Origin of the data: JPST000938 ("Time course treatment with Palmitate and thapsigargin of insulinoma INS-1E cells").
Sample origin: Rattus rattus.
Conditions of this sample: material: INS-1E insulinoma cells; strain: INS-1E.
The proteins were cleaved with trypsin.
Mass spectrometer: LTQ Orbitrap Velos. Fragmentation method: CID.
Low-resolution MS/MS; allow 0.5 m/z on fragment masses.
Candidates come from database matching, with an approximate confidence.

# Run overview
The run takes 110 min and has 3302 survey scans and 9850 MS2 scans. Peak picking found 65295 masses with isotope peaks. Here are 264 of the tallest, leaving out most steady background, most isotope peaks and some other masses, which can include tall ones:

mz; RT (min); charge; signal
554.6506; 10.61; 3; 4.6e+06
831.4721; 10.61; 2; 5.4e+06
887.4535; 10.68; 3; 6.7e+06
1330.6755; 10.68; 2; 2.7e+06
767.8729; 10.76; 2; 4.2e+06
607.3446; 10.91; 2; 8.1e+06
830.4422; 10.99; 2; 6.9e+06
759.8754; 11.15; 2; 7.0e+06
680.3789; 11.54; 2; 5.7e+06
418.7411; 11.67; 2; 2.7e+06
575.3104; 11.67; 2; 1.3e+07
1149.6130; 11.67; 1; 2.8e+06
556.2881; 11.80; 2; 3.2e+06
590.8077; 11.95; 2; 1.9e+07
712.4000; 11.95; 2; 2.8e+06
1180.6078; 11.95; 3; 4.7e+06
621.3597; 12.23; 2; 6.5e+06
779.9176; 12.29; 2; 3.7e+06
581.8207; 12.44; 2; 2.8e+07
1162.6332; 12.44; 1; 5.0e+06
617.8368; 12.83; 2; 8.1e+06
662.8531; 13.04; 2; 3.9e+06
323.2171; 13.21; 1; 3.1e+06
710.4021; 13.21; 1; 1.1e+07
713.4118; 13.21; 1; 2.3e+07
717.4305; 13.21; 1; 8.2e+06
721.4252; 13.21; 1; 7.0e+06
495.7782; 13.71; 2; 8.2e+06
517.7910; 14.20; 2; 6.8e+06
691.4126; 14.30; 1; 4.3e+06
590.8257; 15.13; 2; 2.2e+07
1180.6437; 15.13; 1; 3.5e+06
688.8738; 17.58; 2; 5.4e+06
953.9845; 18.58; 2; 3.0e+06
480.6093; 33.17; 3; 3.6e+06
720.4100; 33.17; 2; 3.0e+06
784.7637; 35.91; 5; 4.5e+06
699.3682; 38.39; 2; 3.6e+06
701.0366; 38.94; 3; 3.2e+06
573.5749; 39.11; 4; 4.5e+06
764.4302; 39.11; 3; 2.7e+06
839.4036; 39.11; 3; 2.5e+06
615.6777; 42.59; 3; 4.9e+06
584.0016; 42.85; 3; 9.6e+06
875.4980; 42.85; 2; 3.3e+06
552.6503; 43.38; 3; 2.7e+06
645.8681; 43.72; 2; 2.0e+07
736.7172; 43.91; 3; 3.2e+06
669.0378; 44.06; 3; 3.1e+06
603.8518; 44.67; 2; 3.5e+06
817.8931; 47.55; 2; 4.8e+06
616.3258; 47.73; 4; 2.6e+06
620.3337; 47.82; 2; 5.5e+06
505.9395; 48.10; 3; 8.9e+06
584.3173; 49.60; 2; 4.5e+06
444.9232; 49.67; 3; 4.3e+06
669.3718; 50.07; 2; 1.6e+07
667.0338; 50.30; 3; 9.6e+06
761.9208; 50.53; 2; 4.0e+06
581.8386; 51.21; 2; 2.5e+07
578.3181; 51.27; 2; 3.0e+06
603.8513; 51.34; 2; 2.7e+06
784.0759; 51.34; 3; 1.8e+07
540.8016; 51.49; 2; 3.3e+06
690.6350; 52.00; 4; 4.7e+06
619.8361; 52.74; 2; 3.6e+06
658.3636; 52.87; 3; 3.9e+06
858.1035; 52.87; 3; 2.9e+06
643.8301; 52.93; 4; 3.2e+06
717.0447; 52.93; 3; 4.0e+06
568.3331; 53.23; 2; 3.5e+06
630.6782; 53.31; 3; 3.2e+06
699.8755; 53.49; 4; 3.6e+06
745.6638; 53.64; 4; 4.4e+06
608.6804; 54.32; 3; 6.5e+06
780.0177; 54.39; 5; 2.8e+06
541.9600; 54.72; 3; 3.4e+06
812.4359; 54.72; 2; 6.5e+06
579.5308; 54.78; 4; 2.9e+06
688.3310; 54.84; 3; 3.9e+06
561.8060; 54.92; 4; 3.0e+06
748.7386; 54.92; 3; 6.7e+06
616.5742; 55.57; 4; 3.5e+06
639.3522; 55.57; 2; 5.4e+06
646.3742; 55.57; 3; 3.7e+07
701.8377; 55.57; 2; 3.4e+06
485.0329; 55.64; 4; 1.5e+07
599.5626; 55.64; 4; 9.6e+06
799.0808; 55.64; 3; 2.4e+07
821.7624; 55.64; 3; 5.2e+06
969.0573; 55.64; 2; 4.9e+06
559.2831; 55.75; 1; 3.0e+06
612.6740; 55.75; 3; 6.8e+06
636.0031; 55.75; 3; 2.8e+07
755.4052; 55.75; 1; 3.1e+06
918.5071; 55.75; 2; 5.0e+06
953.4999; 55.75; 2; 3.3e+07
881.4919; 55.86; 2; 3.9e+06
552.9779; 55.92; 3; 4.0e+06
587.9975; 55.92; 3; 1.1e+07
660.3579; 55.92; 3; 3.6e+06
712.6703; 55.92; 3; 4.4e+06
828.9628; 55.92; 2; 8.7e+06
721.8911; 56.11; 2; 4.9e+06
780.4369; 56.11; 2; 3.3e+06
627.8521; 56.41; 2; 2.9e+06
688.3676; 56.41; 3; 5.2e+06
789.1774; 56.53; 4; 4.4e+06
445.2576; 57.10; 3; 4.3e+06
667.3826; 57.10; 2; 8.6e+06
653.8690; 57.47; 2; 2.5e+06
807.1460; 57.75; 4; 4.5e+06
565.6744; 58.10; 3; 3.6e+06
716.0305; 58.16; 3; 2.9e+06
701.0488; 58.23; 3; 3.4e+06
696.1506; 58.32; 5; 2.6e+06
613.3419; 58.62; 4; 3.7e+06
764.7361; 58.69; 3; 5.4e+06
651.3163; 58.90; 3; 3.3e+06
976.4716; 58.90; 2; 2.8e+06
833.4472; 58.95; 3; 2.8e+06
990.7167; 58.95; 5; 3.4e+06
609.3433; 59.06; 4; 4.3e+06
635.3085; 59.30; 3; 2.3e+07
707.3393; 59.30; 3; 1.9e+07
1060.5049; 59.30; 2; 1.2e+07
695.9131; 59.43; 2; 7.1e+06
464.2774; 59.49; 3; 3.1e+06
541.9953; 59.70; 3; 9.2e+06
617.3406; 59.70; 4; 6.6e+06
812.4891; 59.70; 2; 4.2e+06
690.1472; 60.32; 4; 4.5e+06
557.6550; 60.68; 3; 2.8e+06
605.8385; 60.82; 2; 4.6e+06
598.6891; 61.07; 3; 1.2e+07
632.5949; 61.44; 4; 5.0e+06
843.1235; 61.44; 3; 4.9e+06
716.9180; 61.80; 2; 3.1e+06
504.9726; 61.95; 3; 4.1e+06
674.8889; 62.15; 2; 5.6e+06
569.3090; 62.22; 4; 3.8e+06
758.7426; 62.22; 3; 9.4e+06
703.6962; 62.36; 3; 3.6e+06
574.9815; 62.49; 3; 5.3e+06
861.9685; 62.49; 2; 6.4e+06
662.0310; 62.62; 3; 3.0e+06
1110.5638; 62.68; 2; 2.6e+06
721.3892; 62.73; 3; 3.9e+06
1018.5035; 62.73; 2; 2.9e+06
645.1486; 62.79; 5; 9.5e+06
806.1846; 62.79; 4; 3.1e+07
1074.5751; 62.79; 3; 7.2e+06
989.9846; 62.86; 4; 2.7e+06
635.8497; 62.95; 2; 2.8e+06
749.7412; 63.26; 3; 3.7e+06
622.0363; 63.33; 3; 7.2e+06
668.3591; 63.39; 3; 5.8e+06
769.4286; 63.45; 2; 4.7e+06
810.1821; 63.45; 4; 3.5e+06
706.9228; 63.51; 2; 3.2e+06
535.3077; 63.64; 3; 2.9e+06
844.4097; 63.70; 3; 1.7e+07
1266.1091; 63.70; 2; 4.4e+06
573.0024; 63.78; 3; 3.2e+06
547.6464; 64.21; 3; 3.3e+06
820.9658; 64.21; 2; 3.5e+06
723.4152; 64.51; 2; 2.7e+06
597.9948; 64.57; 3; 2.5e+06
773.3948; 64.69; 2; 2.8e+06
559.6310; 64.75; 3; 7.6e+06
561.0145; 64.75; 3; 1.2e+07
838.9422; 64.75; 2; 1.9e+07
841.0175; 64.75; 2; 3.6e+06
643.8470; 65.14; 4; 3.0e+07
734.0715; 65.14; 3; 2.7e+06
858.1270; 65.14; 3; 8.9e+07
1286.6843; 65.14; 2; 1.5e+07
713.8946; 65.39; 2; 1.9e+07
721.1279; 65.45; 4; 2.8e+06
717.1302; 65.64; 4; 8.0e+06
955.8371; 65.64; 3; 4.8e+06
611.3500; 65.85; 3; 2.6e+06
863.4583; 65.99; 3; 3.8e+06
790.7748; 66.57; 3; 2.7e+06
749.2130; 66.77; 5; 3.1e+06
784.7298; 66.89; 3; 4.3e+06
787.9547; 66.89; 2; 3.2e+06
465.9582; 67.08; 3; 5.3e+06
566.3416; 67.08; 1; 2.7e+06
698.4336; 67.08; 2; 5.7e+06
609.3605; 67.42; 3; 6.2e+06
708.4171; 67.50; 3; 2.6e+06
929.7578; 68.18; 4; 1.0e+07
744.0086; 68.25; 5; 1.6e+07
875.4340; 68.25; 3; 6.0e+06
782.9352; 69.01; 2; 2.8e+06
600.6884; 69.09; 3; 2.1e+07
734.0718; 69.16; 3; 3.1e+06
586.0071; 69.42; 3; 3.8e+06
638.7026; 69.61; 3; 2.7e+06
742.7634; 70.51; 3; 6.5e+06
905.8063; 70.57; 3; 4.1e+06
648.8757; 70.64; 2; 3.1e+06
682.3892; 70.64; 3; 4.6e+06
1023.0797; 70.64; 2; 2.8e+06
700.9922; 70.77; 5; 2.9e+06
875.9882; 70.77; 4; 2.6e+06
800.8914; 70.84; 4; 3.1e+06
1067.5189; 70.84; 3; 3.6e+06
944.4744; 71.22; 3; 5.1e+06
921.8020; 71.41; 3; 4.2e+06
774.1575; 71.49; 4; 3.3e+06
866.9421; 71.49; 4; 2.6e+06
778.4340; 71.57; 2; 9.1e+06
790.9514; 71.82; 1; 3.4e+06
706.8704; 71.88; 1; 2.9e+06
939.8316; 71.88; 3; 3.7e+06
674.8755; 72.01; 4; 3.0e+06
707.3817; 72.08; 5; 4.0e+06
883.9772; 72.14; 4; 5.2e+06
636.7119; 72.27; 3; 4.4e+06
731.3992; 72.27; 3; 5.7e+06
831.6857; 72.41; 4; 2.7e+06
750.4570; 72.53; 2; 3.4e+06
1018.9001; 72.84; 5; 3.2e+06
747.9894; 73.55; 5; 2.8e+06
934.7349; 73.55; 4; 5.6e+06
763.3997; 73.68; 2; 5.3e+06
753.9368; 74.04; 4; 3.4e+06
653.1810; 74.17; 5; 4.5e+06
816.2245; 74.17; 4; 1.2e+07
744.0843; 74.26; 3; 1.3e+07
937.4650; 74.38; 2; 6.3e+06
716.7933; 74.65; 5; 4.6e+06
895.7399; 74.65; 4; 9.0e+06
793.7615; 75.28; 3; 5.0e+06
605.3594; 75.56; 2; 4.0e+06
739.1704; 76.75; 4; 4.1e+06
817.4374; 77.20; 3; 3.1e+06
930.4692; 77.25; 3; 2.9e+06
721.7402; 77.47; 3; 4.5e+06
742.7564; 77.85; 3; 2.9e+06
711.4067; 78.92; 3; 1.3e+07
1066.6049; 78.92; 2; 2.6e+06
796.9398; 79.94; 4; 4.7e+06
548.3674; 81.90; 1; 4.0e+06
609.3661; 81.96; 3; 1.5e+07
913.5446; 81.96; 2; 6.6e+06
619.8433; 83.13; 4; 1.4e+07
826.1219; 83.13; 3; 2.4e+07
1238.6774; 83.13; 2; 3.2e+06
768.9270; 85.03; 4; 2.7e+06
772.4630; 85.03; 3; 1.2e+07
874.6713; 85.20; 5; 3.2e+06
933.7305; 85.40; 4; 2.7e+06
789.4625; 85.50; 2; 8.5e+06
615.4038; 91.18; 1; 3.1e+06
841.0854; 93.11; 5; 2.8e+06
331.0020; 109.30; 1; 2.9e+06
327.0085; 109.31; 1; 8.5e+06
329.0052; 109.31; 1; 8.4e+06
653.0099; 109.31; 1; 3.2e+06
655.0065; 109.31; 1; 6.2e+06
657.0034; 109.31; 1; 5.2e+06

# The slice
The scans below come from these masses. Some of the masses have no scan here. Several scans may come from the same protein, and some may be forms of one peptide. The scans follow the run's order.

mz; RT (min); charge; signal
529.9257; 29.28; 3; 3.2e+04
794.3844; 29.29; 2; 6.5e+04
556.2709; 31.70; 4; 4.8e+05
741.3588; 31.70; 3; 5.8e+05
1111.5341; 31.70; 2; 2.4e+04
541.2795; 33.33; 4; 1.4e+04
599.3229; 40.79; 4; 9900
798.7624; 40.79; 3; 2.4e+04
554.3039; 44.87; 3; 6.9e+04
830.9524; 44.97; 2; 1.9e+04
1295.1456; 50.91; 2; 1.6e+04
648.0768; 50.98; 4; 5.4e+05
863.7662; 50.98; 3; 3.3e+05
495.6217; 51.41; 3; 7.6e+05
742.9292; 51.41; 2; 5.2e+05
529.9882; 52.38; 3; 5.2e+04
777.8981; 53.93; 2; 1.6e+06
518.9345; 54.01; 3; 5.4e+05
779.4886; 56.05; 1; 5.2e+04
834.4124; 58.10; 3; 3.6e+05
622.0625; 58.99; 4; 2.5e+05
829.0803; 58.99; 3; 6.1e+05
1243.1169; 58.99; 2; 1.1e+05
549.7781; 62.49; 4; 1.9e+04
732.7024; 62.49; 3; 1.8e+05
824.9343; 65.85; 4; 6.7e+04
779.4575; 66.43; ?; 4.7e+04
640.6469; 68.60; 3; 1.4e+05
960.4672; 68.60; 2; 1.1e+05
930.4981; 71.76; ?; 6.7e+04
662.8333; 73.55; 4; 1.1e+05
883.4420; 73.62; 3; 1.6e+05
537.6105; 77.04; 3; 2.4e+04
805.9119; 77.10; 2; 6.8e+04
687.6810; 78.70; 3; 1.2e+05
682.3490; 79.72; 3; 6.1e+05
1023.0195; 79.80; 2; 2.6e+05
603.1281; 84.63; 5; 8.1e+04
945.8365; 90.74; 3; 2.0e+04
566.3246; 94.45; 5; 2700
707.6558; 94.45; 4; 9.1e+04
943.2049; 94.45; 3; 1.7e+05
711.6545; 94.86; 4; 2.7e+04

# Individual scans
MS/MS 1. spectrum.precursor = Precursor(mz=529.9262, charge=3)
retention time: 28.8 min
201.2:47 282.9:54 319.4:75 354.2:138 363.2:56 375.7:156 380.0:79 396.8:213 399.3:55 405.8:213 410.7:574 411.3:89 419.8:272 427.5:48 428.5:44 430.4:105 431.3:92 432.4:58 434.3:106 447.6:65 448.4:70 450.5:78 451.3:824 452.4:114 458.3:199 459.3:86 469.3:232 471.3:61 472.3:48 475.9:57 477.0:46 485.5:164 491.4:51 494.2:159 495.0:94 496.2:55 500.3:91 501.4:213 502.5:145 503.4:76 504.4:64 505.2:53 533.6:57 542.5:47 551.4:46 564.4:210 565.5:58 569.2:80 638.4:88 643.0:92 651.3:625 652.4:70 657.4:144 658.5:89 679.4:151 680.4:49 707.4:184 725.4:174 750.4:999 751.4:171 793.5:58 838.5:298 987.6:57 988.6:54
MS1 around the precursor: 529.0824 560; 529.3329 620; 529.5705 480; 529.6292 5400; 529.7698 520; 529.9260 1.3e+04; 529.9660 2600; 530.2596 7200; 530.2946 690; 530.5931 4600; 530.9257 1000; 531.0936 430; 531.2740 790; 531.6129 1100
Labelled peaks:
- y3, 451.3
- y5, 651.3
- y6, 750.4
- y6 2+, 375.7
- y8 2+, 475.9
- b1, 434.3
- b2, 491.4
- b3, 638.4
- b4, 725.4
- b5, 838.5
- b5 2+, 419.8
- b6 2+, 469.3
- b9 2+, 643.0
- b5-H2O 2+, 410.7
- b4-H2O or b10 2+, 707.4
- y3 M+1, 452.4
- y5 M+1, 652.4
- y6 M+1, 751.4
Best candidate: (+304.21)-EGM(+15.99)SIVEAM(+15.99)ER
Assignment confidence: high, 99%

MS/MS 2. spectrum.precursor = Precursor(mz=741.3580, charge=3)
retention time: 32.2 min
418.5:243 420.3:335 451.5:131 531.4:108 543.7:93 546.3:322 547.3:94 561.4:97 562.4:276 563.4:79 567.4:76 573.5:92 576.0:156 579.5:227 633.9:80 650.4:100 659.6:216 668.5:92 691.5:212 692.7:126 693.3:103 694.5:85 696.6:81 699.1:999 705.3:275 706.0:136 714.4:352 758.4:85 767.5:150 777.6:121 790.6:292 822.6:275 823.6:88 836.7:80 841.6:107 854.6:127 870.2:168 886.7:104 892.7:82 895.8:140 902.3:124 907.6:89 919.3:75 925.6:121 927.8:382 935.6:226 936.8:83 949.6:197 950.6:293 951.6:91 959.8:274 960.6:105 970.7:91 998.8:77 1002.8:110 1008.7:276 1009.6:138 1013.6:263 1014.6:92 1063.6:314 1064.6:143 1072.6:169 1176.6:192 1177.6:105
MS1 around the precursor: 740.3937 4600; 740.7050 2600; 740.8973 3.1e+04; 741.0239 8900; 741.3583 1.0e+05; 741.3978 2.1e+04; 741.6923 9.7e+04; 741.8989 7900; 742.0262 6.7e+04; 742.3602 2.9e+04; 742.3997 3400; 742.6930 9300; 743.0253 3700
Labelled peaks:
- y1, 451.5
- y2, 579.5
- y3, 694.5
- y4, 841.6
- y6, 1013.6
- y7 2+, 576.0
- y13 2+, 902.3
- b1, 420.3
- b2, 567.4
- b3, 668.5
- b4, 767.5
- b6, 925.6
- b7, 1072.6
- b9 2+, 633.9
- b10 2+, 691.5
- b12 2+, 822.6
- b13 2+, 886.7
- y2-H2O, 561.4
- y2-NH3, 562.4
- b3-H2O, 650.4
- b5-H2O, 836.7
- y2-NH3 M+1, 563.4
- y6 M+1, 1014.6
Best candidate: (+304.21)-DFTVSAM(+15.99)HGDM(+15.99)DQK(+304.21)
Assignment confidence: high, 99%

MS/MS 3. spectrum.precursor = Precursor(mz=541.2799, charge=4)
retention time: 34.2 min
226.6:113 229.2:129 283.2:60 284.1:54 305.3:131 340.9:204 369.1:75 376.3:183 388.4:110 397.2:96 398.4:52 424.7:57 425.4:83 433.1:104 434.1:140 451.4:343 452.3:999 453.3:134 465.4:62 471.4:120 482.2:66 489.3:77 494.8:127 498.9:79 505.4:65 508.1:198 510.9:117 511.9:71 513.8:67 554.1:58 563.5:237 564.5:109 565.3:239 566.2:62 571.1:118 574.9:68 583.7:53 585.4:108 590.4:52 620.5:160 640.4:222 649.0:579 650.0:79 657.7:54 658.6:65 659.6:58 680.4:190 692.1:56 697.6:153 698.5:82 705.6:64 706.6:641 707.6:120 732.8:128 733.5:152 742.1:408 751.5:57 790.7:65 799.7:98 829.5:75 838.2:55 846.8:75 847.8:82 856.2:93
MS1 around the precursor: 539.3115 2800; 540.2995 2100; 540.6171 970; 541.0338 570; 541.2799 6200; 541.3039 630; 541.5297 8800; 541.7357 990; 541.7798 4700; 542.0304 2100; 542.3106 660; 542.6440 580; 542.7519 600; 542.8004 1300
Labelled peaks:
- y1, 451.4
- y4 2+, 425.4
- y6 2+, 563.5
- y7 2+, 620.5
- y8 2+, 649.0
- y9 2+, 706.6
- y9 3+, 471.4
- y10 2+, 742.1
- y11 2+, 799.7
- y12 2+, 856.2
- b1, 452.3
- b2, 565.3
- b3, 680.4
- b4, 751.5
- y2-NH3, 590.4
- b1 M+1, 453.3
- b2 M+1, 566.2
Best candidate: (+304.21)-M(+15.99)LDADGNEM(+15.99)IERK(+304.21)
Assignment confidence: high, 99%

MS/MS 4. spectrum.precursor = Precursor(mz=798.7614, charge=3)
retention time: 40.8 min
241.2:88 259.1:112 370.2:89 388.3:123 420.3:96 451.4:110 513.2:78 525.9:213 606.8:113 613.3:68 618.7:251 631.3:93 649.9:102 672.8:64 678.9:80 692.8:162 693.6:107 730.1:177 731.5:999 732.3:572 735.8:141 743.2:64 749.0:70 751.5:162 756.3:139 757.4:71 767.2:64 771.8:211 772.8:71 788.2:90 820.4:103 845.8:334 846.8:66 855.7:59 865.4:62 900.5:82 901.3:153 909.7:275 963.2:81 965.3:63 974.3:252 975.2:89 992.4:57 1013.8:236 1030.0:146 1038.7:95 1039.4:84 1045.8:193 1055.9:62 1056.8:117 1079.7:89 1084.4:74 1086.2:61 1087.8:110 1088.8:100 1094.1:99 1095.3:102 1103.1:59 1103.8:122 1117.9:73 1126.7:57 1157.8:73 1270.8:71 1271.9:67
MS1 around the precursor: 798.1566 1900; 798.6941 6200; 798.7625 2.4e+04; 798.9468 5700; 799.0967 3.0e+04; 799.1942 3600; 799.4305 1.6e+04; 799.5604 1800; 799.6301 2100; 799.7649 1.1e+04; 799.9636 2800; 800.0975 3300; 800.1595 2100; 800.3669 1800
Labelled peaks:
- y1, 451.4
- y4, 1079.7
- y5 2+, 618.7
- y7 2+, 731.5
- y8 2+, 788.2
- y8 3+, 525.9
- y9 2+, 845.8
- y10 2+, 909.7
- y10 3+, 606.8
- y11 2+, 974.3
- y12 2+, 1038.7
- y12 3+, 692.8
- y13 2+, 1103.1
- y13 3+, 735.8
- b6, 820.4
- b12 2+, 756.3
- y11-H2O 2+, 965.3
- a3, 420.3
Best candidate: (+42.01)-M(+15.99)EEEQDLPERPVK(+304.21)K(+304.21)
Assignment confidence: high, 99%

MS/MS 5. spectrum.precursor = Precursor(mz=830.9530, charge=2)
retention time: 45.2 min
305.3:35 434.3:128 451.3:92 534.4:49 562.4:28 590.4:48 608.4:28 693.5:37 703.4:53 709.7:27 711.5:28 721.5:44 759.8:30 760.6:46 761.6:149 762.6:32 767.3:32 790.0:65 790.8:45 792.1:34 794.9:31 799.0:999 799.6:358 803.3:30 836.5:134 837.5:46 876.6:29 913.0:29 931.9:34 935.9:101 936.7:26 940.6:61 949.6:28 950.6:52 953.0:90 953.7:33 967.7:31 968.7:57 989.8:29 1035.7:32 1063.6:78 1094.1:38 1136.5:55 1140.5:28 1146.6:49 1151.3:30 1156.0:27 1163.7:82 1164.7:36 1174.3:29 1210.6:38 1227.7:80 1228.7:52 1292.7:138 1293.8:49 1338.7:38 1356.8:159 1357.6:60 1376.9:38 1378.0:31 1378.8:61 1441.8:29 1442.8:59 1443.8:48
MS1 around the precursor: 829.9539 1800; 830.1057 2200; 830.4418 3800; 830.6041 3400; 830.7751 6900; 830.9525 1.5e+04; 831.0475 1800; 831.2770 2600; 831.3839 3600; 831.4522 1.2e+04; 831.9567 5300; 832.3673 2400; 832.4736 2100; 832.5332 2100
Labelled peaks:
- y1, 451.3
- y3, 711.5
- y5, 940.6
- y8, 1227.7
- b1, 434.3
- b3, 608.4
- b4, 721.5
- b5, 836.5
- b6, 950.6
- b7, 1063.6
- b8, 1210.6
- b3-H2O, 590.4
- b4-H2O, 703.4
- b5 M+1, 837.5
- y8 M+1, 1228.7
Best candidate: (+304.21)-ESSIDNLM(+15.99)K(+304.21)
Assignment confidence: high, 99%

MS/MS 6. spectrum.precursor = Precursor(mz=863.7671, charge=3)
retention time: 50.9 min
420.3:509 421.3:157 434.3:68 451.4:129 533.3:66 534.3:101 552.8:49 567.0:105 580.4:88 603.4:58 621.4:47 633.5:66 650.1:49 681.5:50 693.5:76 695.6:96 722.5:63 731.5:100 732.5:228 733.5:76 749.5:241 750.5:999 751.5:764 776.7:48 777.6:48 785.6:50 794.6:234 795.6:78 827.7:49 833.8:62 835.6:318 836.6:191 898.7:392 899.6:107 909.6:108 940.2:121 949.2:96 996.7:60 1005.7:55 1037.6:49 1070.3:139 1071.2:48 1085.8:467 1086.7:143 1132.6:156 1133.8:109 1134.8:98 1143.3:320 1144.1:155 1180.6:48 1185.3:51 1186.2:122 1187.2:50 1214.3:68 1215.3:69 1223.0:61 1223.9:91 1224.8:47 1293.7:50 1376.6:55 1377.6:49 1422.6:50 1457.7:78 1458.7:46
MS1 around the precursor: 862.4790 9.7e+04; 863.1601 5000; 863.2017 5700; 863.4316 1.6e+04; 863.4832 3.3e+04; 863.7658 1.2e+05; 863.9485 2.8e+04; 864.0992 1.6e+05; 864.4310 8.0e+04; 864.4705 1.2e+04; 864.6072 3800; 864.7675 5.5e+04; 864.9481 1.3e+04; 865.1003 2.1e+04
Labelled peaks:
- y1, 451.4
- y2, 580.4
- y3, 693.5
- y4, 794.6
- y5, 909.6
- y6, 1037.6
- y9, 1457.7
- y15 2+, 1085.8
- b1, 420.3
- b3, 633.5
- b7, 1132.6
- b7 2+, 567.0
- b9 2+, 695.6
- b12 2+, 898.7
- b13 2+, 949.2
- b14 2+, 1005.7
- b15 2+, 1070.3
- y1-NH3, 434.3
- b13-H2O 2+, 940.2
- b1 M+1, 421.3
- y4 M+1, 795.6
- b7 M+1, 1133.8
- y9 M+1, 1458.7
Best candidate: (+304.21)-DGRPLC(+57.02)EPC(+57.02)YQDTLEK(+304.21)
Assignment confidence: high, 99%

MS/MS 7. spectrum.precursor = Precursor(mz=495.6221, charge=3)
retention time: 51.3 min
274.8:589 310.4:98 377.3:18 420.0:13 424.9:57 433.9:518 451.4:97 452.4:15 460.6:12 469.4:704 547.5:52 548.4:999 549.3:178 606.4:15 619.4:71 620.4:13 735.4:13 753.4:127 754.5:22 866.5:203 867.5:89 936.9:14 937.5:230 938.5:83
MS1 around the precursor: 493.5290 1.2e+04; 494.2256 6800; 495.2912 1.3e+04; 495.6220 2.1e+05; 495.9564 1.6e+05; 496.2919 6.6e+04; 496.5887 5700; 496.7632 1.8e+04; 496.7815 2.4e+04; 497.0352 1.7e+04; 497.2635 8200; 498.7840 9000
Labelled peaks:
- y1, 451.4
- y2, 548.4
- y2 2+, 274.8
- y3, 619.4
- y3 2+, 310.4
- b3, 606.4
- b4, 753.4
- b5, 866.5
- b5 2+, 433.9
- b6, 937.5
- b6 2+, 469.4
- b5-H2O 2+, 424.9
- y1 M+1, 452.4
- y2 M+1, 549.3
- y3 M+1, 620.4
- b4 M+1, 754.5
- b5 M+1, 867.5
- b6 M+1, 938.5
Best candidate: (+304.21)-EGDFLAPK(+304.21)
Assignment confidence: high, 99%

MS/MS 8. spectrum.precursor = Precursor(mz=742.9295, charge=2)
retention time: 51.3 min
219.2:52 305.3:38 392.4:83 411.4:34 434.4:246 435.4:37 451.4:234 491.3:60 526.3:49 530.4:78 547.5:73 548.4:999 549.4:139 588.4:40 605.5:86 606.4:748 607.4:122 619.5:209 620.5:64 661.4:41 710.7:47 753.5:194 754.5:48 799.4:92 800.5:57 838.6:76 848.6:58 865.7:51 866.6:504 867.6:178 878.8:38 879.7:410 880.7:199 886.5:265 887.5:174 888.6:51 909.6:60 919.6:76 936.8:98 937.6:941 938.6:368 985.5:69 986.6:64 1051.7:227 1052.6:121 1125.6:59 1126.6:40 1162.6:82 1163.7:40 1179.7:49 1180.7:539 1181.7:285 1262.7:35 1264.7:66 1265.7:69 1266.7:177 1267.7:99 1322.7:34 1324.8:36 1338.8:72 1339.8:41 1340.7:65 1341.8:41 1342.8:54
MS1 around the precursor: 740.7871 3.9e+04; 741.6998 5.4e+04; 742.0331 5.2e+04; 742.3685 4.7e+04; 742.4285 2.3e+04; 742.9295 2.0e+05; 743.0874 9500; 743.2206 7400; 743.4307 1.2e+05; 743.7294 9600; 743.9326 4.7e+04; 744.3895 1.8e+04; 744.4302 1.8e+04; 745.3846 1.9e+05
The same neutral mass as scan 7, at another charge and at about the same time. Recurring here: that scan's b3, b4, b5, b6, y1, y2 and y3.
Labelled peaks:
- y1, 451.4
- y2, 548.4
- y3, 619.5
- y5, 879.7
- y7, 1051.7
- b1, 434.4
- b2, 491.3
- b3, 606.4
- b4, 753.5
- b5, 866.6
- b6, 937.6
- y2-H2O, 530.4
- b3-H2O, 588.4
- b5-H2O, 848.6
- b6-H2O, 919.6
- a5, 838.6
- a6, 909.6
- b1 M+1, 435.4
- y2 M+1, 549.4
- b3 M+1, 607.4
- y3 M+1, 620.5
- b4 M+1, 754.5
- b5 M+1, 867.6
- y5 M+1, 880.7
- b6 M+1, 938.6
- y7 M+1, 1052.6
Best candidate: (+304.21)-EGDFLAPK(+304.21)
Assignment confidence: high, 99%

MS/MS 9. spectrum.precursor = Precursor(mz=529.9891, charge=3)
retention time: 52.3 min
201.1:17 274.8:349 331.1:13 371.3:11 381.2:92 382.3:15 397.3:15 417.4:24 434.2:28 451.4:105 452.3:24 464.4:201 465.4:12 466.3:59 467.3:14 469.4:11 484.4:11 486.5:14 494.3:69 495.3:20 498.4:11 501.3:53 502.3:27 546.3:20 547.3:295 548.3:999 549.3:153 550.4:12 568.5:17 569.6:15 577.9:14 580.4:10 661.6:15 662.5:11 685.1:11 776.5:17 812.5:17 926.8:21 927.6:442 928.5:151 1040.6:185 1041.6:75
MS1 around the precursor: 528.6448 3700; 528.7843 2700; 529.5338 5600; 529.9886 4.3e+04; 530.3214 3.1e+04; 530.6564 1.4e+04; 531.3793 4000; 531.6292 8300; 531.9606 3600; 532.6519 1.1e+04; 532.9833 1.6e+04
Labelled peaks:
- y1, 451.4
- y2, 548.3
- y2 2+, 274.8
- y4, 776.5
- b2, 547.3
- b5, 812.5
- b6, 927.6
- b6 2+, 464.4
- b7, 1040.6
- y1 M+1, 452.3
- y2 M+1, 549.3
- b6 M+1, 928.5
Best candidate: (+304.21)-EIPPADIPK(+304.21)
Assignment confidence: high, 99%

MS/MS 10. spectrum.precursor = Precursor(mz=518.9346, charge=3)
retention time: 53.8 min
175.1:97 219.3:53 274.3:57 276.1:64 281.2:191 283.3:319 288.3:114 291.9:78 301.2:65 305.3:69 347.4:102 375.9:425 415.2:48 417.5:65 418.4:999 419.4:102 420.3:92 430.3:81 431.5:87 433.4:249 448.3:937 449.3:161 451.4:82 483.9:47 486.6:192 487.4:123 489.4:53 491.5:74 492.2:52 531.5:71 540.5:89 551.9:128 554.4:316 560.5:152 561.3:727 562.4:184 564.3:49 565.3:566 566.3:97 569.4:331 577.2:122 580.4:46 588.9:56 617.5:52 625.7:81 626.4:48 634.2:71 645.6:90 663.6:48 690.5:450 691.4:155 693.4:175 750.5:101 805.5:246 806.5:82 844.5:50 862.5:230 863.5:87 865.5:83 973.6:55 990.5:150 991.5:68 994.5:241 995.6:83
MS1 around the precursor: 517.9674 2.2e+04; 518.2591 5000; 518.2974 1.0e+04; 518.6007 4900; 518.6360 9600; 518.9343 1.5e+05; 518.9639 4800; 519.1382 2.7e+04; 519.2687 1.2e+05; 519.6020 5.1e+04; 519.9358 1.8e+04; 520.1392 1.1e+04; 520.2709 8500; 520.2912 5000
Labelled peaks:
- y1, 175.1
- y2, 288.3
- y3, 448.3
- y4, 561.3
- y4 2+, 281.2
- y5, 690.5
- y6, 805.5
- y7, 862.5
- y8, 990.5
- y9 2+, 569.4
- b1, 418.4
- b2, 565.3
- b2 2+, 283.3
- b3, 693.4
- b3 2+, 347.4
- b4, 750.5
- b4 2+, 375.9
- b5, 865.5
- b5 2+, 433.4
- b6, 994.5
- b7 2+, 554.4
- y3-H2O, 430.3
- y7-H2O, 844.5
- y8-NH3, 973.6
- y9-H2O 2+, 560.5
- b1 M+1, 419.4
- y3 M+1, 449.3
- y4 M+1, 562.4
- b2 M+1, 566.3
- y5 M+1, 691.4
- y6 M+1, 806.5
- y7 M+1, 863.5
- y8 M+1, 991.5
- b6 M+1, 995.6
Best candidate: (+304.21)-LM(+15.99)QGDEIC(+57.02)LR
Assignment confidence: high, 99%

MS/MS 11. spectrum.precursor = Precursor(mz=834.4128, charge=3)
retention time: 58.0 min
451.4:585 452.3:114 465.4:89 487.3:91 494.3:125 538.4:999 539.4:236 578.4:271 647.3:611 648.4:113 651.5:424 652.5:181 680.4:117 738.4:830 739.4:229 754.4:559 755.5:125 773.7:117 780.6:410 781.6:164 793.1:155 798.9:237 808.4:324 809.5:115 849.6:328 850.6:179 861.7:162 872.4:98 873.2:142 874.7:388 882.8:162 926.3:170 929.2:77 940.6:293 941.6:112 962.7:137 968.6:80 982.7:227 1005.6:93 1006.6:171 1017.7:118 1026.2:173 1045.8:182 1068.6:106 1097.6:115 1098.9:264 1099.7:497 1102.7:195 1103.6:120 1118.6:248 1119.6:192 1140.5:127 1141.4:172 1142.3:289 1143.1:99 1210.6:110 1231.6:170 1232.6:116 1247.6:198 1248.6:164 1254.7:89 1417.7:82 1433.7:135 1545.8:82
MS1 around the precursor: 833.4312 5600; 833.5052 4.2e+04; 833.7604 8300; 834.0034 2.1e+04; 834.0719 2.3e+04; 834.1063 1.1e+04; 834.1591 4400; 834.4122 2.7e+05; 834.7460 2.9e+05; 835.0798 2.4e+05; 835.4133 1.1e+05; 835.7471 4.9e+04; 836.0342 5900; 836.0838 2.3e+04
Labelled peaks:
- y1, 451.4
- y2, 538.4
- y3, 651.5
- y4, 780.6
- y5, 940.6
- y6, 1068.6
- y8, 1254.7
- y13 2+, 882.8
- y14 2+, 962.7
- b1, 465.4
- b2, 578.4
- b3, 738.4
- b6, 1005.6
- b7, 1118.6
- b8, 1247.6
- b10, 1433.7
- b12 2+, 861.7
- b14 2+, 982.7
- b15 2+, 1026.2
- y1 M+1, 452.3
- y2 M+1, 539.4
- y3 M+1, 652.5
- b3 M+1, 739.4
- y5 M+1, 941.6
- b7 M+1, 1119.6
- b8 M+1, 1248.6
Best candidate: (+304.21)-C(+57.02)IC(+57.02)PP(+15.99)GLEGEQC(+57.02)ELSK(+304.21)
Assignment confidence: medium, 70%

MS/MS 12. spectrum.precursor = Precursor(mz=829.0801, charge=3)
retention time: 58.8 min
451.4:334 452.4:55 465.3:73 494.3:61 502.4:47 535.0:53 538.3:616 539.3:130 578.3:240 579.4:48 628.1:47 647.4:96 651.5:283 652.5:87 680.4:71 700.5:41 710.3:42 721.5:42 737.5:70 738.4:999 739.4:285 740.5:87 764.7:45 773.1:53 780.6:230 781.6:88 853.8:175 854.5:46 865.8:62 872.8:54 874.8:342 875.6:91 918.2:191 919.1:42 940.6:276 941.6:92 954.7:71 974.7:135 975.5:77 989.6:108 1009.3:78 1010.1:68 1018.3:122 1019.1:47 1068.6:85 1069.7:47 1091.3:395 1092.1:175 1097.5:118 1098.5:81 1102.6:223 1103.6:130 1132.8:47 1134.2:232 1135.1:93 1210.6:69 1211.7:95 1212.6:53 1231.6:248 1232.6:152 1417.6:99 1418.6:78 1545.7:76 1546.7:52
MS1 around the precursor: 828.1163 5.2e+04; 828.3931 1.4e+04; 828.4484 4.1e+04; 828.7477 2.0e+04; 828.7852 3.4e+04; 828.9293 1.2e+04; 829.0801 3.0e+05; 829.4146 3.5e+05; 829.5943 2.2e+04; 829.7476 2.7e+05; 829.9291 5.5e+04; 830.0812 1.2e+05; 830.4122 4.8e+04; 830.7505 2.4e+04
Labelled peaks:
- y1, 451.4
- y2, 538.3
- y3, 651.5
- y4, 780.6
- y5, 940.6
- y6, 1068.6
- y6 2+, 535.0
- y8 2+, 628.1
- y13 2+, 874.8
- y14 2+, 954.7
- b1, 465.3
- b2, 578.3
- b3, 738.4
- b6, 989.6
- b7, 1102.6
- b8, 1231.6
- b10, 1417.6
- b11, 1545.7
- b12 2+, 853.8
- b13 2+, 918.2
- b14 2+, 974.7
- b15 2+, 1018.3
- b10-H2O 2+, 700.5
- y1 M+1, 452.4
- y2 M+1, 539.3
- b2 M+1, 579.4
- y3 M+1, 652.5
- b3 M+1, 739.4
- y4 M+1, 781.6
- y5 M+1, 941.6
- y6 M+1, 1069.7
- b7 M+1, 1103.6
- b8 M+1, 1232.6
- b10 M+1, 1418.6
- b11 M+1, 1546.7
Best candidate: (+304.21)-C(+57.02)IC(+57.02)PPGLEGEQC(+57.02)ELSK(+304.21)
Assignment confidence: high, 99%

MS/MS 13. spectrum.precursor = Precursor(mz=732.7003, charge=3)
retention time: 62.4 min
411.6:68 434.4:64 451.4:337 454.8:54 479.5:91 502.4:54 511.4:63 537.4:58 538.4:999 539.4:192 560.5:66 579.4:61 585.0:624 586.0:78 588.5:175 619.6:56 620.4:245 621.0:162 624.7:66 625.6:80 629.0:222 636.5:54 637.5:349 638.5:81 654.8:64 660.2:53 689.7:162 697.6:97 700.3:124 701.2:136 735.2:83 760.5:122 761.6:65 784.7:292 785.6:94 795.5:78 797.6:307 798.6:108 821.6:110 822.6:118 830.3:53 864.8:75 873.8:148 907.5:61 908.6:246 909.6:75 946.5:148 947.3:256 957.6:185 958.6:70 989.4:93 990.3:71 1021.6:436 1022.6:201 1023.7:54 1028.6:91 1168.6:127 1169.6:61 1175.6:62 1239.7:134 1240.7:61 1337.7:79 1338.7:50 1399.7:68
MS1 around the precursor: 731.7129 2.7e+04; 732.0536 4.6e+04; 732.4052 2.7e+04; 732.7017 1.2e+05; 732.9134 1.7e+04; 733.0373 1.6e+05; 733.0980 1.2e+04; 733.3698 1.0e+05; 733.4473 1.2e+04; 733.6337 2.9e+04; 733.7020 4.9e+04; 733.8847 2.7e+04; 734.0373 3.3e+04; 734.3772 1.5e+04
Labelled peaks:
- y1, 451.4
- y2, 538.4
- y3, 637.5
- y4, 797.6
- y5, 957.6
- y5 2+, 479.5
- y6, 1028.6
- y7, 1175.6
- y7 2+, 588.5
- b4, 795.5
- b5, 908.6
- b6, 1021.6
- b6 2+, 511.4
- b7, 1168.6
- b7 2+, 585.0
- b8, 1239.7
- b9, 1399.7
- b9 2+, 700.3
- y7-H2O 2+, 579.4
- b6-H2O 2+, 502.4
- b8 2+ or y3-NH3, 620.4
- b12 2+ or y12-NH3 2+, 873.8
- y2 M+1, 539.4
- y3 M+1, 638.5
- y4 M+1, 798.6
- b5 M+1, 909.6
- y5 M+1, 958.6
- b6 M+1, 1022.6
- b7 M+1, 1169.6
- b8 M+1, 1240.7
Best candidate: (+304.21)-EVM(+15.99)DLIM(+15.99)AC(+57.02)C(+57.02)VSK(+304.21)
Assignment confidence: high, 99%

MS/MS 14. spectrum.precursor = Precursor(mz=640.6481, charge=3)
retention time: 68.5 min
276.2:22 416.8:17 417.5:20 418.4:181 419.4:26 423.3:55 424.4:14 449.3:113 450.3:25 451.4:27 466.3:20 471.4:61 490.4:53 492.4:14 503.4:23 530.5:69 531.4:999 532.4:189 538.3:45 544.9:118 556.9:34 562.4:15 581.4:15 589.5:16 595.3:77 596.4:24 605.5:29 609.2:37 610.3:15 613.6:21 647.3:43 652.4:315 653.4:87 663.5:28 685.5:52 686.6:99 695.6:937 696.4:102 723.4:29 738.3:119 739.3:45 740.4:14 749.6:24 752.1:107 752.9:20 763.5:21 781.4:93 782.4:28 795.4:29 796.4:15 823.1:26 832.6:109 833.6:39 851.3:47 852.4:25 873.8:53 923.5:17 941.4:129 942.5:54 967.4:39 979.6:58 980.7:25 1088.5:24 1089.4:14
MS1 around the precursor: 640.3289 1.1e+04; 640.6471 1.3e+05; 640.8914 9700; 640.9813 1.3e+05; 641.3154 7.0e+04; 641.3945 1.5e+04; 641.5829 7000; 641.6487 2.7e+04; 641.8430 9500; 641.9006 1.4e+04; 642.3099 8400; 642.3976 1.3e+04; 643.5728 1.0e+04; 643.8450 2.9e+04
Labelled peaks:
- y2, 276.2
- y3, 423.3
- y4, 538.3
- y5, 595.3
- y6, 652.4
- y7, 781.4
- y8, 941.4
- y8 2+, 471.4
- y9, 1088.5
- y9 2+, 544.9
- y12 2+, 695.6
- y13 2+, 752.1
- b1, 418.4
- b2, 531.4
- b4, 685.5
- b5, 832.6
- b6, 979.6
- b9 2+, 663.5
- b12 2+, 823.1
- y12-H2O 2+, 686.6
- a2, 503.4
- b1 M+1, 419.4
- y3 M+1, 424.4
- b2 M+1, 532.4
- y5 M+1, 596.4
- y6 M+1, 653.4
- y7 M+1, 782.4
- b5 M+1, 833.6
- y8 M+1, 942.5
- b6 M+1, 980.7
- y9 M+1, 1089.4
Best candidate: (+304.21)-IIPGFM(+15.99)C(+57.02)Q(+0.98)GGDFTR
Assignment confidence: fairly high, 95%

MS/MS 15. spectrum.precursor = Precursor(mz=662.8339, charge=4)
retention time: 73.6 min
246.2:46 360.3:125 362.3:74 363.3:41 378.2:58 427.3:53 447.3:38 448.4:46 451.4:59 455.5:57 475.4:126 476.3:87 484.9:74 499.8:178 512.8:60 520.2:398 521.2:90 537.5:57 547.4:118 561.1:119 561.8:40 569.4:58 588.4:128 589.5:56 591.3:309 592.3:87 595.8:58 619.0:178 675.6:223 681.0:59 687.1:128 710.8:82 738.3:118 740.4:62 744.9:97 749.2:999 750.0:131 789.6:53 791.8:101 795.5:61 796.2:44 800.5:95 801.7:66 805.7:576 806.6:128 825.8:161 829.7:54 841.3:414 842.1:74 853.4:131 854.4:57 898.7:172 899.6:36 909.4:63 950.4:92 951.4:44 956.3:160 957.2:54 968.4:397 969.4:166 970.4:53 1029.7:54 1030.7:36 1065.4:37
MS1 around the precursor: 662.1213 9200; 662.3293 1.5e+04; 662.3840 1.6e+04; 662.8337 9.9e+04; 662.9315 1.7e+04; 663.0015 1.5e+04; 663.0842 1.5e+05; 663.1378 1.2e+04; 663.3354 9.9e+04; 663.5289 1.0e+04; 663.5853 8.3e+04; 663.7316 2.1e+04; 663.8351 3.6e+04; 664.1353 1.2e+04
Labelled peaks:
- y2, 246.2
- y3, 360.3
- y4, 520.2
- y5, 591.3
- y6, 738.3
- y7, 853.4
- y7 2+, 427.3
- y8, 968.4
- y8 2+, 484.9
- b2, 475.4
- b3, 588.4
- b5, 800.5
- b7 2+, 512.8
- b8 2+, 569.4
- b9 2+, 619.0
- b10 2+, 675.6
- b11 2+, 749.2
- b12 2+, 805.7
- b13 2+, 841.3
- b14 2+, 898.7
- b15 2+, 956.3
- b16 2+, 1029.7
- y8-H2O, 950.4
- a2, 447.3
- y4 M+1, 521.2
- b3 M+1, 589.5
- y5 M+1, 592.3
- y7 M+1, 854.4
- y8 M+1, 969.4
Best candidate: (+304.21)-LGIPDSHIVLM(+15.99)LADDM(+15.99)AC(+57.02)NAR
Assignment confidence: high, 99%

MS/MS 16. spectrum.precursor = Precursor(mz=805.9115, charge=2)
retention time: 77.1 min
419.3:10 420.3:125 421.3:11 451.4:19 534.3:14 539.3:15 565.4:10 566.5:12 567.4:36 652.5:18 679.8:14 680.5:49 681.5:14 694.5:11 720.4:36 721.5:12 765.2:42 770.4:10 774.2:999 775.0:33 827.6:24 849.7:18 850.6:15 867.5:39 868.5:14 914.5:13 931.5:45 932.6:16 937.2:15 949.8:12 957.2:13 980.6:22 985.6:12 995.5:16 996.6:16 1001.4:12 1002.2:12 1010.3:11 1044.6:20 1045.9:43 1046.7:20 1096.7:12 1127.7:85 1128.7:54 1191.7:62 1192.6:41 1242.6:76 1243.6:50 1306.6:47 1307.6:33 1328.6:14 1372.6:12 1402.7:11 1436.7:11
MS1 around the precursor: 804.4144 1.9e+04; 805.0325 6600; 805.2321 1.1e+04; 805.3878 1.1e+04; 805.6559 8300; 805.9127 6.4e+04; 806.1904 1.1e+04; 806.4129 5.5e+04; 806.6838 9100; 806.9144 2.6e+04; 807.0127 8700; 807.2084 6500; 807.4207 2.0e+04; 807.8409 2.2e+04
Labelled peaks:
- y7, 931.5
- y8, 1044.6
- y9, 1191.7
- b1, 420.3
- b2, 567.4
- b3, 680.5
- b4, 827.6
- b1 M+1, 421.3
- b3 M+1, 681.5
- y7 M+1, 932.6
- y9 M+1, 1192.6
Best candidate: (+304.21)-DFLFSVM(+15.99)FER
Assignment confidence: high, 99%

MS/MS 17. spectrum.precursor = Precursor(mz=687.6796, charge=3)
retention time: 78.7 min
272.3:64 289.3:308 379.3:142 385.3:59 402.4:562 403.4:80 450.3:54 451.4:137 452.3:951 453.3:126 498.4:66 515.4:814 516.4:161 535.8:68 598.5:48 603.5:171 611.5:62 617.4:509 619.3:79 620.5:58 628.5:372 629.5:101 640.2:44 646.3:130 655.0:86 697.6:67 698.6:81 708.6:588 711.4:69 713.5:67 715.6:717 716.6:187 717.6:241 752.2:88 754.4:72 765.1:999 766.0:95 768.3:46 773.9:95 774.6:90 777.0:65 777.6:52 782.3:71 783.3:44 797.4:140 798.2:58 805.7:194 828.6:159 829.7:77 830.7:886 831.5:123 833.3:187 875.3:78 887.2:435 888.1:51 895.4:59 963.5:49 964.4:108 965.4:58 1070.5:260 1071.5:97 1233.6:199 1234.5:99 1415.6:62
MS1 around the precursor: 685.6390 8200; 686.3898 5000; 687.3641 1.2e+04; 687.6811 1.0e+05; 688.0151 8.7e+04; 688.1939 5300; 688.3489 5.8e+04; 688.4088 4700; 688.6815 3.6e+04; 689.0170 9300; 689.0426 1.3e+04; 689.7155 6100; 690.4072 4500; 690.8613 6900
Labelled peaks:
- y2, 289.3
- y3, 402.4
- y4, 515.4
- y5, 628.5
- y6, 715.6
- y7, 828.6
- y13 2+, 805.7
- b1, 452.3
- b6, 1070.5
- b6 2+, 535.8
- b7, 1233.6
- b7 2+, 617.4
- b9 2+, 717.6
- b10 2+, 773.9
- b11 2+, 830.7
- b12 2+, 887.2
- y2-NH3, 272.3
- y3-NH3, 385.3
- y4-NH3, 498.4
- y5-NH3, 611.5
- y6-NH3, 698.6
- b9-H2O, 1415.6
- b9-H2O 2+, 708.6
- b10-H2O 2+, 765.1
- y3 M+1, 403.4
- b1 M+1, 453.3
- y4 M+1, 516.4
- y5 M+1, 629.5
- y6 M+1, 716.6
- y7 M+1, 829.7
- b6 M+1, 1071.5
- b7 M+1, 1234.5
Best candidate: (+304.21)-M(+15.99)P(+15.99)C(+57.02)TEDYLSLILNR
Assignment confidence: medium, 70%

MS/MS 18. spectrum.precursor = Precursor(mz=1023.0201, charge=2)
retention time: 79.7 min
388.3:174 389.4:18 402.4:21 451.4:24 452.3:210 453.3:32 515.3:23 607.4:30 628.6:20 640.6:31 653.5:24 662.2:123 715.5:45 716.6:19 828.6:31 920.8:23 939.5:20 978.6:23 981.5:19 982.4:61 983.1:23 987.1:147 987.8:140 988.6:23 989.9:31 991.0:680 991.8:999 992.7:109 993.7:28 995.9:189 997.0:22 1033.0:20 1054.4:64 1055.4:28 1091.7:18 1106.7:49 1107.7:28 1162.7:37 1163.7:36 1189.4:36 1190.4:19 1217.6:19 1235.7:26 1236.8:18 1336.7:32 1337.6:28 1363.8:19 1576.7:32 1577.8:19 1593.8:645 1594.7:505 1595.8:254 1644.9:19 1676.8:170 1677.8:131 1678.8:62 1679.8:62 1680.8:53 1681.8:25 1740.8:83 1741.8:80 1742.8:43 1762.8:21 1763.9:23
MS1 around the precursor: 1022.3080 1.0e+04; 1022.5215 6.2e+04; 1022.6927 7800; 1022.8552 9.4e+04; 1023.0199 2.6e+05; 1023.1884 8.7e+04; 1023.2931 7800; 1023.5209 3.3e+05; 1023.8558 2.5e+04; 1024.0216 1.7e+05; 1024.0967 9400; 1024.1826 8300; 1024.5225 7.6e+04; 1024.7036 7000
Labelled peaks:
- y3, 402.4
- y4, 515.3
- y5, 628.6
- y6, 715.5
- y7, 828.6
- y8, 991.8
- y9, 1106.7
- y10, 1235.7
- y11, 1336.7
- y13, 1593.8
- b1, 452.3
- b5, 939.5
- b6, 1054.4
- y13-NH3, 1576.7
- b1 M+1, 453.3
- y6 M+1, 716.6
- y8 M+1, 992.7
- b6 M+1, 1055.4
- y9 M+1, 1107.7
- y10 M+1, 1236.8
- y11 M+1, 1337.6
- y13-NH3 M+1, 1577.8
- y13 M+1, 1594.7
Best candidate: (+304.21)-M(+15.99)PC(+57.02)TEDYLSLILNR
Assignment confidence: high, 99%

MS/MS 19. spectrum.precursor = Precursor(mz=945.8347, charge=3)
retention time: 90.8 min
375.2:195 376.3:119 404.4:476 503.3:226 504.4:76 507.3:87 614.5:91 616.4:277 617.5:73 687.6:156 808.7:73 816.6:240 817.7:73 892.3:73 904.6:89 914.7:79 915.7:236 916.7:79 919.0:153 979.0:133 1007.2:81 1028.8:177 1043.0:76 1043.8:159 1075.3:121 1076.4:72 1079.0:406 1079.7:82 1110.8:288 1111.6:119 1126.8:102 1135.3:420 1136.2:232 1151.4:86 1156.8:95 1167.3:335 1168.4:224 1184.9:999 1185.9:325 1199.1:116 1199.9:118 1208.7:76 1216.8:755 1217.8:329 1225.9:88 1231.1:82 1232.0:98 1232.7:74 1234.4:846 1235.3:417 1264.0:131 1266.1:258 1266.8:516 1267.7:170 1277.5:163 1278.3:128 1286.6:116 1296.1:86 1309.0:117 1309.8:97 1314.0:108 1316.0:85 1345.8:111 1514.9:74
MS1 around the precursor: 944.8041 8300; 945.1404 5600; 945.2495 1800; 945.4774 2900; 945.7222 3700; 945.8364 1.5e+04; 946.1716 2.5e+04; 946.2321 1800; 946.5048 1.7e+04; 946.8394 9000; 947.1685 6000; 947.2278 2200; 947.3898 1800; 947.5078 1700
Labelled peaks:
- y3, 375.2
- y16 2+, 904.6
- y19 2+, 1075.3
- y20 2+, 1110.8
- y21 2+, 1167.3
- y22 2+, 1216.8
- b1, 404.4
- b2, 503.3
- b3, 616.4
- b4, 687.6
- b5, 816.6
- b6, 915.7
- b7, 1028.8
- b8, 1156.8
- b21 2+, 1296.1
- b12-H2O, 1514.9
- a9, 1199.9
- y11-NH3 or b21-H2O 2+, 1286.6
- b2 M+1, 504.4
- b3 M+1, 617.5
- b5 M+1, 817.7
- b6 M+1, 916.7
Best candidate: (+304.21)-VVLAEVIQAFSAPENAVRM(+15.99)DEAR
Assignment confidence: high, 99%

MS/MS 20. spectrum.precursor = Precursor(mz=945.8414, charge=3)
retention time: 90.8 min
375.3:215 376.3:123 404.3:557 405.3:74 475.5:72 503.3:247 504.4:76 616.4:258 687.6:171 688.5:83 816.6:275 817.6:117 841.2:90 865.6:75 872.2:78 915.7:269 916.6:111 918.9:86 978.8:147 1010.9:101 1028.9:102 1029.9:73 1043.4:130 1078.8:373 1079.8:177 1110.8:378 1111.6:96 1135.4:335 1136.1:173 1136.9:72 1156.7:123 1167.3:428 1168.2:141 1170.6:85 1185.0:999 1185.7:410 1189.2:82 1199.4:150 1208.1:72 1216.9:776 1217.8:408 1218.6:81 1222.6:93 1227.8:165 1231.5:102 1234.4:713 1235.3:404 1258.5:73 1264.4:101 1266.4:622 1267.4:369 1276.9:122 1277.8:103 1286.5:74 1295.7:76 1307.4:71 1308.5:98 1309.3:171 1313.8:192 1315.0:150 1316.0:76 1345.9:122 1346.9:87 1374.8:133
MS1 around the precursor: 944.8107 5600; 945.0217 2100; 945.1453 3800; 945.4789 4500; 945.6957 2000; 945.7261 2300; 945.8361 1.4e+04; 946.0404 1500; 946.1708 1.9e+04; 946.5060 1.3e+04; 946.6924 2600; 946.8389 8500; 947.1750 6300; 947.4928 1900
Same precursor as scan 19 and at about the same time. Recurring here: scan 19's b5, b6, b8, b21 2+, y3, y20 2+, y21 2+ and y22 2+.
Labelled peaks:
- y3, 375.3
- y18 2+, 1010.9
- y20 2+, 1110.8
- y21 2+, 1167.3
- y22 2+, 1216.9
- b1, 404.3
- b2, 503.3
- b3, 616.4
- b4, 687.6
- b5, 816.6
- b6, 915.7
- b8, 1156.7
- b9, 1227.8
- b20 2+, 1231.5
- b21 2+, 1295.7
- a2, 475.5
- b10 or y12, 1374.8
- b1 M+1, 405.3
- b2 M+1, 504.4
- b4 M+1, 688.5
- b5 M+1, 817.6
- b6 M+1, 916.6
Best candidate: (+304.21)-VVLAEVIQAFSAPENAVRM(+15.99)DEAR
Assignment confidence: fairly high, 90%

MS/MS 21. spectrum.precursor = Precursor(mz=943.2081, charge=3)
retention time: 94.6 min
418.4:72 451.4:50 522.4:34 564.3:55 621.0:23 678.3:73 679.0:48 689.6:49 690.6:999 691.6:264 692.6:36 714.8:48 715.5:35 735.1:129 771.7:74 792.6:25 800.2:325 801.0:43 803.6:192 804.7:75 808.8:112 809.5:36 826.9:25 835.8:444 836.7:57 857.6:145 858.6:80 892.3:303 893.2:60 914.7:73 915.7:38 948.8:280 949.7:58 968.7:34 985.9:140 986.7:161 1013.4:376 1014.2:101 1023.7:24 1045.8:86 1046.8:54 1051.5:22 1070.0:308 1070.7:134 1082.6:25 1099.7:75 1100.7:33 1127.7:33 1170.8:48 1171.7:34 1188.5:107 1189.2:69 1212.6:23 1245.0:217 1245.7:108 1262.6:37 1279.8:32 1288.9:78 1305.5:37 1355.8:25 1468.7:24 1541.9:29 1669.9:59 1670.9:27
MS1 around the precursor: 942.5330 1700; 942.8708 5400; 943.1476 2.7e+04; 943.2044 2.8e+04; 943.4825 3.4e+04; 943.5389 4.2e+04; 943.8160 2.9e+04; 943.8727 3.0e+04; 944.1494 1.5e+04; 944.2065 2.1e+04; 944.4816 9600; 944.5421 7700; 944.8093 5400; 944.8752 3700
Labelled peaks:
- y1, 451.4
- y2, 522.4
- y4, 690.6
- y5, 803.6
- y7, 1045.8
- b1, 418.4
- b4, 809.5
- b6, 1023.7
- b7, 1170.8
- b10, 1541.9
- b10 2+, 771.7
- b11 2+, 800.2
- b12, 1669.9
- b12 2+, 835.8
- b13 2+, 892.3
- b14 2+, 948.8
- b15 2+, 1013.4
- b16 2+, 1070.0
- y6-H2O, 914.7
- y4 M+1, 691.6
- y5 M+1, 804.7
- y7 M+1, 1046.8
- b7 M+1, 1171.7
- b12 M+1, 1670.9
Best candidate: (+304.21)-LYNNITFEELGALLEIPAAK(+304.21)
Assignment confidence: high, 99%

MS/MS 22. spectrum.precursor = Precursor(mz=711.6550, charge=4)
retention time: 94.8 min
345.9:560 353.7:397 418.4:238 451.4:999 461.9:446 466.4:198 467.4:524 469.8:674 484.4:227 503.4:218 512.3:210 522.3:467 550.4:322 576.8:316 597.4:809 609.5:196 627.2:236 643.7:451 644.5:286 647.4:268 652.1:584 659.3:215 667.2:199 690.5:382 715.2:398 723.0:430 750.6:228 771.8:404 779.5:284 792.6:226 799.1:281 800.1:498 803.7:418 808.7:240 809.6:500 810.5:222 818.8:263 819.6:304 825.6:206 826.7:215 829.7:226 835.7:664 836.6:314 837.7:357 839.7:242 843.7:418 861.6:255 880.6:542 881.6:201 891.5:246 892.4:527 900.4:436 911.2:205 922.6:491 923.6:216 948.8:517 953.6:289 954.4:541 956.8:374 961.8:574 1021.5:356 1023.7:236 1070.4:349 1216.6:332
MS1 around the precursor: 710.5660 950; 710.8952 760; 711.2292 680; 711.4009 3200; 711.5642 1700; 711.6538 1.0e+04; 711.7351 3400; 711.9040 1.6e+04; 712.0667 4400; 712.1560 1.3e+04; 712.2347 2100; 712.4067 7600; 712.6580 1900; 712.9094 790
Labelled peaks: none made
Best candidate: none found

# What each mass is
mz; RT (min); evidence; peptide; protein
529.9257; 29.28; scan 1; (+304.21)-EGM(+15.99)SIVEAM(+15.99)ER; Ppia
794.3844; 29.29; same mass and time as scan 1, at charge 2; (+304.21)-EGM(+15.99)SIVEAM(+15.99)ER; Ppia
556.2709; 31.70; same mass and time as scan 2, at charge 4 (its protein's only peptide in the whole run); (+304.21)-DFTVSAM(+15.99)HGDM(+15.99)DQK(+304.21); Eif4a1 (rests on one peptide)
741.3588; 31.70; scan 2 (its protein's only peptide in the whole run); (+304.21)-DFTVSAM(+15.99)HGDM(+15.99)DQK(+304.21); Eif4a1 (rests on one peptide)
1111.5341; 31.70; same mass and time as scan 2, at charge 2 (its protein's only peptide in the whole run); (+304.21)-DFTVSAM(+15.99)HGDM(+15.99)DQK(+304.21); Eif4a1 (rests on one peptide)
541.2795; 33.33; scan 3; (+304.21)-M(+15.99)LDADGNEM(+15.99)IERK(+304.21); Micu2
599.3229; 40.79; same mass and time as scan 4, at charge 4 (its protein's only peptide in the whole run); (+42.01)-M(+15.99)EEEQDLPERPVK(+304.21)K(+304.21); Eya3 (rests on one peptide)
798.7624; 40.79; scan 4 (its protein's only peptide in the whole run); (+42.01)-M(+15.99)EEEQDLPERPVK(+304.21)K(+304.21); Eya3 (rests on one peptide)
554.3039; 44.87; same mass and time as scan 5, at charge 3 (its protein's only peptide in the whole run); (+304.21)-ESSIDNLM(+15.99)K(+304.21); S100a5 (rests on one peptide)
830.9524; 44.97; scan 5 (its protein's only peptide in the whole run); (+304.21)-ESSIDNLM(+15.99)K(+304.21); S100a5 (rests on one peptide)
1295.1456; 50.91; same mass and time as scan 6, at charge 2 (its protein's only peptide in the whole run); (+304.21)-DGRPLC(+57.02)EPC(+57.02)YQDTLEK(+304.21); Fblim1 (rests on one peptide)
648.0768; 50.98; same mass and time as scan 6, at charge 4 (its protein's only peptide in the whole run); (+304.21)-DGRPLC(+57.02)EPC(+57.02)YQDTLEK(+304.21); Fblim1 (rests on one peptide)
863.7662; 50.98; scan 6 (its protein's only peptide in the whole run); (+304.21)-DGRPLC(+57.02)EPC(+57.02)YQDTLEK(+304.21); Fblim1 (rests on one peptide)
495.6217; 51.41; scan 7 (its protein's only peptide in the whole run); (+304.21)-EGDFLAPK(+304.21); Mlxipl (rests on one peptide)
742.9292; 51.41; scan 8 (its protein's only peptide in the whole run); (+304.21)-EGDFLAPK(+304.21); Mlxipl (rests on one peptide)
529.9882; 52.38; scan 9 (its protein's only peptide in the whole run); (+304.21)-EIPPADIPK(+304.21); Nkrf (rests on one peptide)
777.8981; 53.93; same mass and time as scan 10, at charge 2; (+304.21)-LM(+15.99)QGDEIC(+57.02)LR; Upf1
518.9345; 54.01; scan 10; (+304.21)-LM(+15.99)QGDEIC(+57.02)LR; Upf1
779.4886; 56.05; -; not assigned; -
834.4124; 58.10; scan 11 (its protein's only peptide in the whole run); (+304.21)-C(+57.02)IC(+57.02)PP(+15.99)GLEGEQC(+57.02)ELSK(+304.21) (uncertain); Wif1, if the peptide is right (rests on one peptide)
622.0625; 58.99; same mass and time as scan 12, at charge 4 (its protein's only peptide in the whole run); (+304.21)-C(+57.02)IC(+57.02)PPGLEGEQC(+57.02)ELSK(+304.21); Wif1 (rests on one peptide)
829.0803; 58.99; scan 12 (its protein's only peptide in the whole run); (+304.21)-C(+57.02)IC(+57.02)PPGLEGEQC(+57.02)ELSK(+304.21); Wif1 (rests on one peptide)
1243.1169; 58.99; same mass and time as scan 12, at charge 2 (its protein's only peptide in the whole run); (+304.21)-C(+57.02)IC(+57.02)PPGLEGEQC(+57.02)ELSK(+304.21); Wif1 (rests on one peptide)
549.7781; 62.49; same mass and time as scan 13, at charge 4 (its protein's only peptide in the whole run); (+304.21)-EVM(+15.99)DLIM(+15.99)AC(+57.02)C(+57.02)VSK(+304.21); Xpo5 (rests on one peptide)
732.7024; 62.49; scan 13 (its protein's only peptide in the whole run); (+304.21)-EVM(+15.99)DLIM(+15.99)AC(+57.02)C(+57.02)VSK(+304.21); Xpo5 (rests on one peptide)
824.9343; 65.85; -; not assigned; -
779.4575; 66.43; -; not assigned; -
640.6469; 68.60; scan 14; (+304.21)-IIPGFM(+15.99)C(+57.02)Q(+0.98)GGDFTR; Ppia
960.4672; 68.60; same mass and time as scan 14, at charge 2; (+304.21)-IIPGFM(+15.99)C(+57.02)Q(+0.98)GGDFTR; Ppia
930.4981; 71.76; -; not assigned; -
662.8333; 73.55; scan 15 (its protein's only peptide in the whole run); (+304.21)-LGIPDSHIVLM(+15.99)LADDM(+15.99)AC(+57.02)NAR; Pigk (rests on one peptide)
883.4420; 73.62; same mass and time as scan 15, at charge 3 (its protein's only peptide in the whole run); (+304.21)-LGIPDSHIVLM(+15.99)LADDM(+15.99)AC(+57.02)NAR; Pigk (rests on one peptide)
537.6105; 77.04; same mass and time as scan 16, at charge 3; (+304.21)-DFLFSVM(+15.99)FER; Micu2
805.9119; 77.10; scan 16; (+304.21)-DFLFSVM(+15.99)FER; Micu2
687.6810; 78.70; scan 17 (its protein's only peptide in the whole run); (+304.21)-M(+15.99)P(+15.99)C(+57.02)TEDYLSLILNR (uncertain); ALB of Bos taurus, a contaminant, if the peptide is right (rests on one peptide)
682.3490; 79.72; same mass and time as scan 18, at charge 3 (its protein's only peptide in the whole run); (+304.21)-M(+15.99)PC(+57.02)TEDYLSLILNR; ALB of Bos taurus, a contaminant (rests on one peptide)
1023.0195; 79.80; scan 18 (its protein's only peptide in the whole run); (+304.21)-M(+15.99)PC(+57.02)TEDYLSLILNR; ALB of Bos taurus, a contaminant (rests on one peptide)
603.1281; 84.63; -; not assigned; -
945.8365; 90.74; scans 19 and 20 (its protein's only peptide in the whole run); (+304.21)-VVLAEVIQAFSAPENAVRM(+15.99)DEAR; Grcc10 (rests on one peptide)
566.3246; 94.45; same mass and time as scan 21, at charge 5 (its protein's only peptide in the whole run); (+304.21)-LYNNITFEELGALLEIPAAK(+304.21); Cops4 (rests on one peptide)
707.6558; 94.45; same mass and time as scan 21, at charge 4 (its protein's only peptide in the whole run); (+304.21)-LYNNITFEELGALLEIPAAK(+304.21); Cops4 (rests on one peptide)
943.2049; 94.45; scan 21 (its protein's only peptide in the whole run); (+304.21)-LYNNITFEELGALLEIPAAK(+304.21); Cops4 (rests on one peptide)
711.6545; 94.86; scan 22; not assigned; -

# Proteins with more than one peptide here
- Scans 1 and 14: 2 peptides of Peptidyl-prolyl cis-trans isomerase A (Ppia, P10111, Rattus norvegicus). These scans cover residues 56-69 and 134-144 of its 164 residues.
- Scans 3 and 16: 2 peptides of Calcium uptake protein 2, mitochondrial (Micu2, F1LMJ8, Rattus norvegicus). These scans cover residues 134-143 and 209-221 of its 460 residues.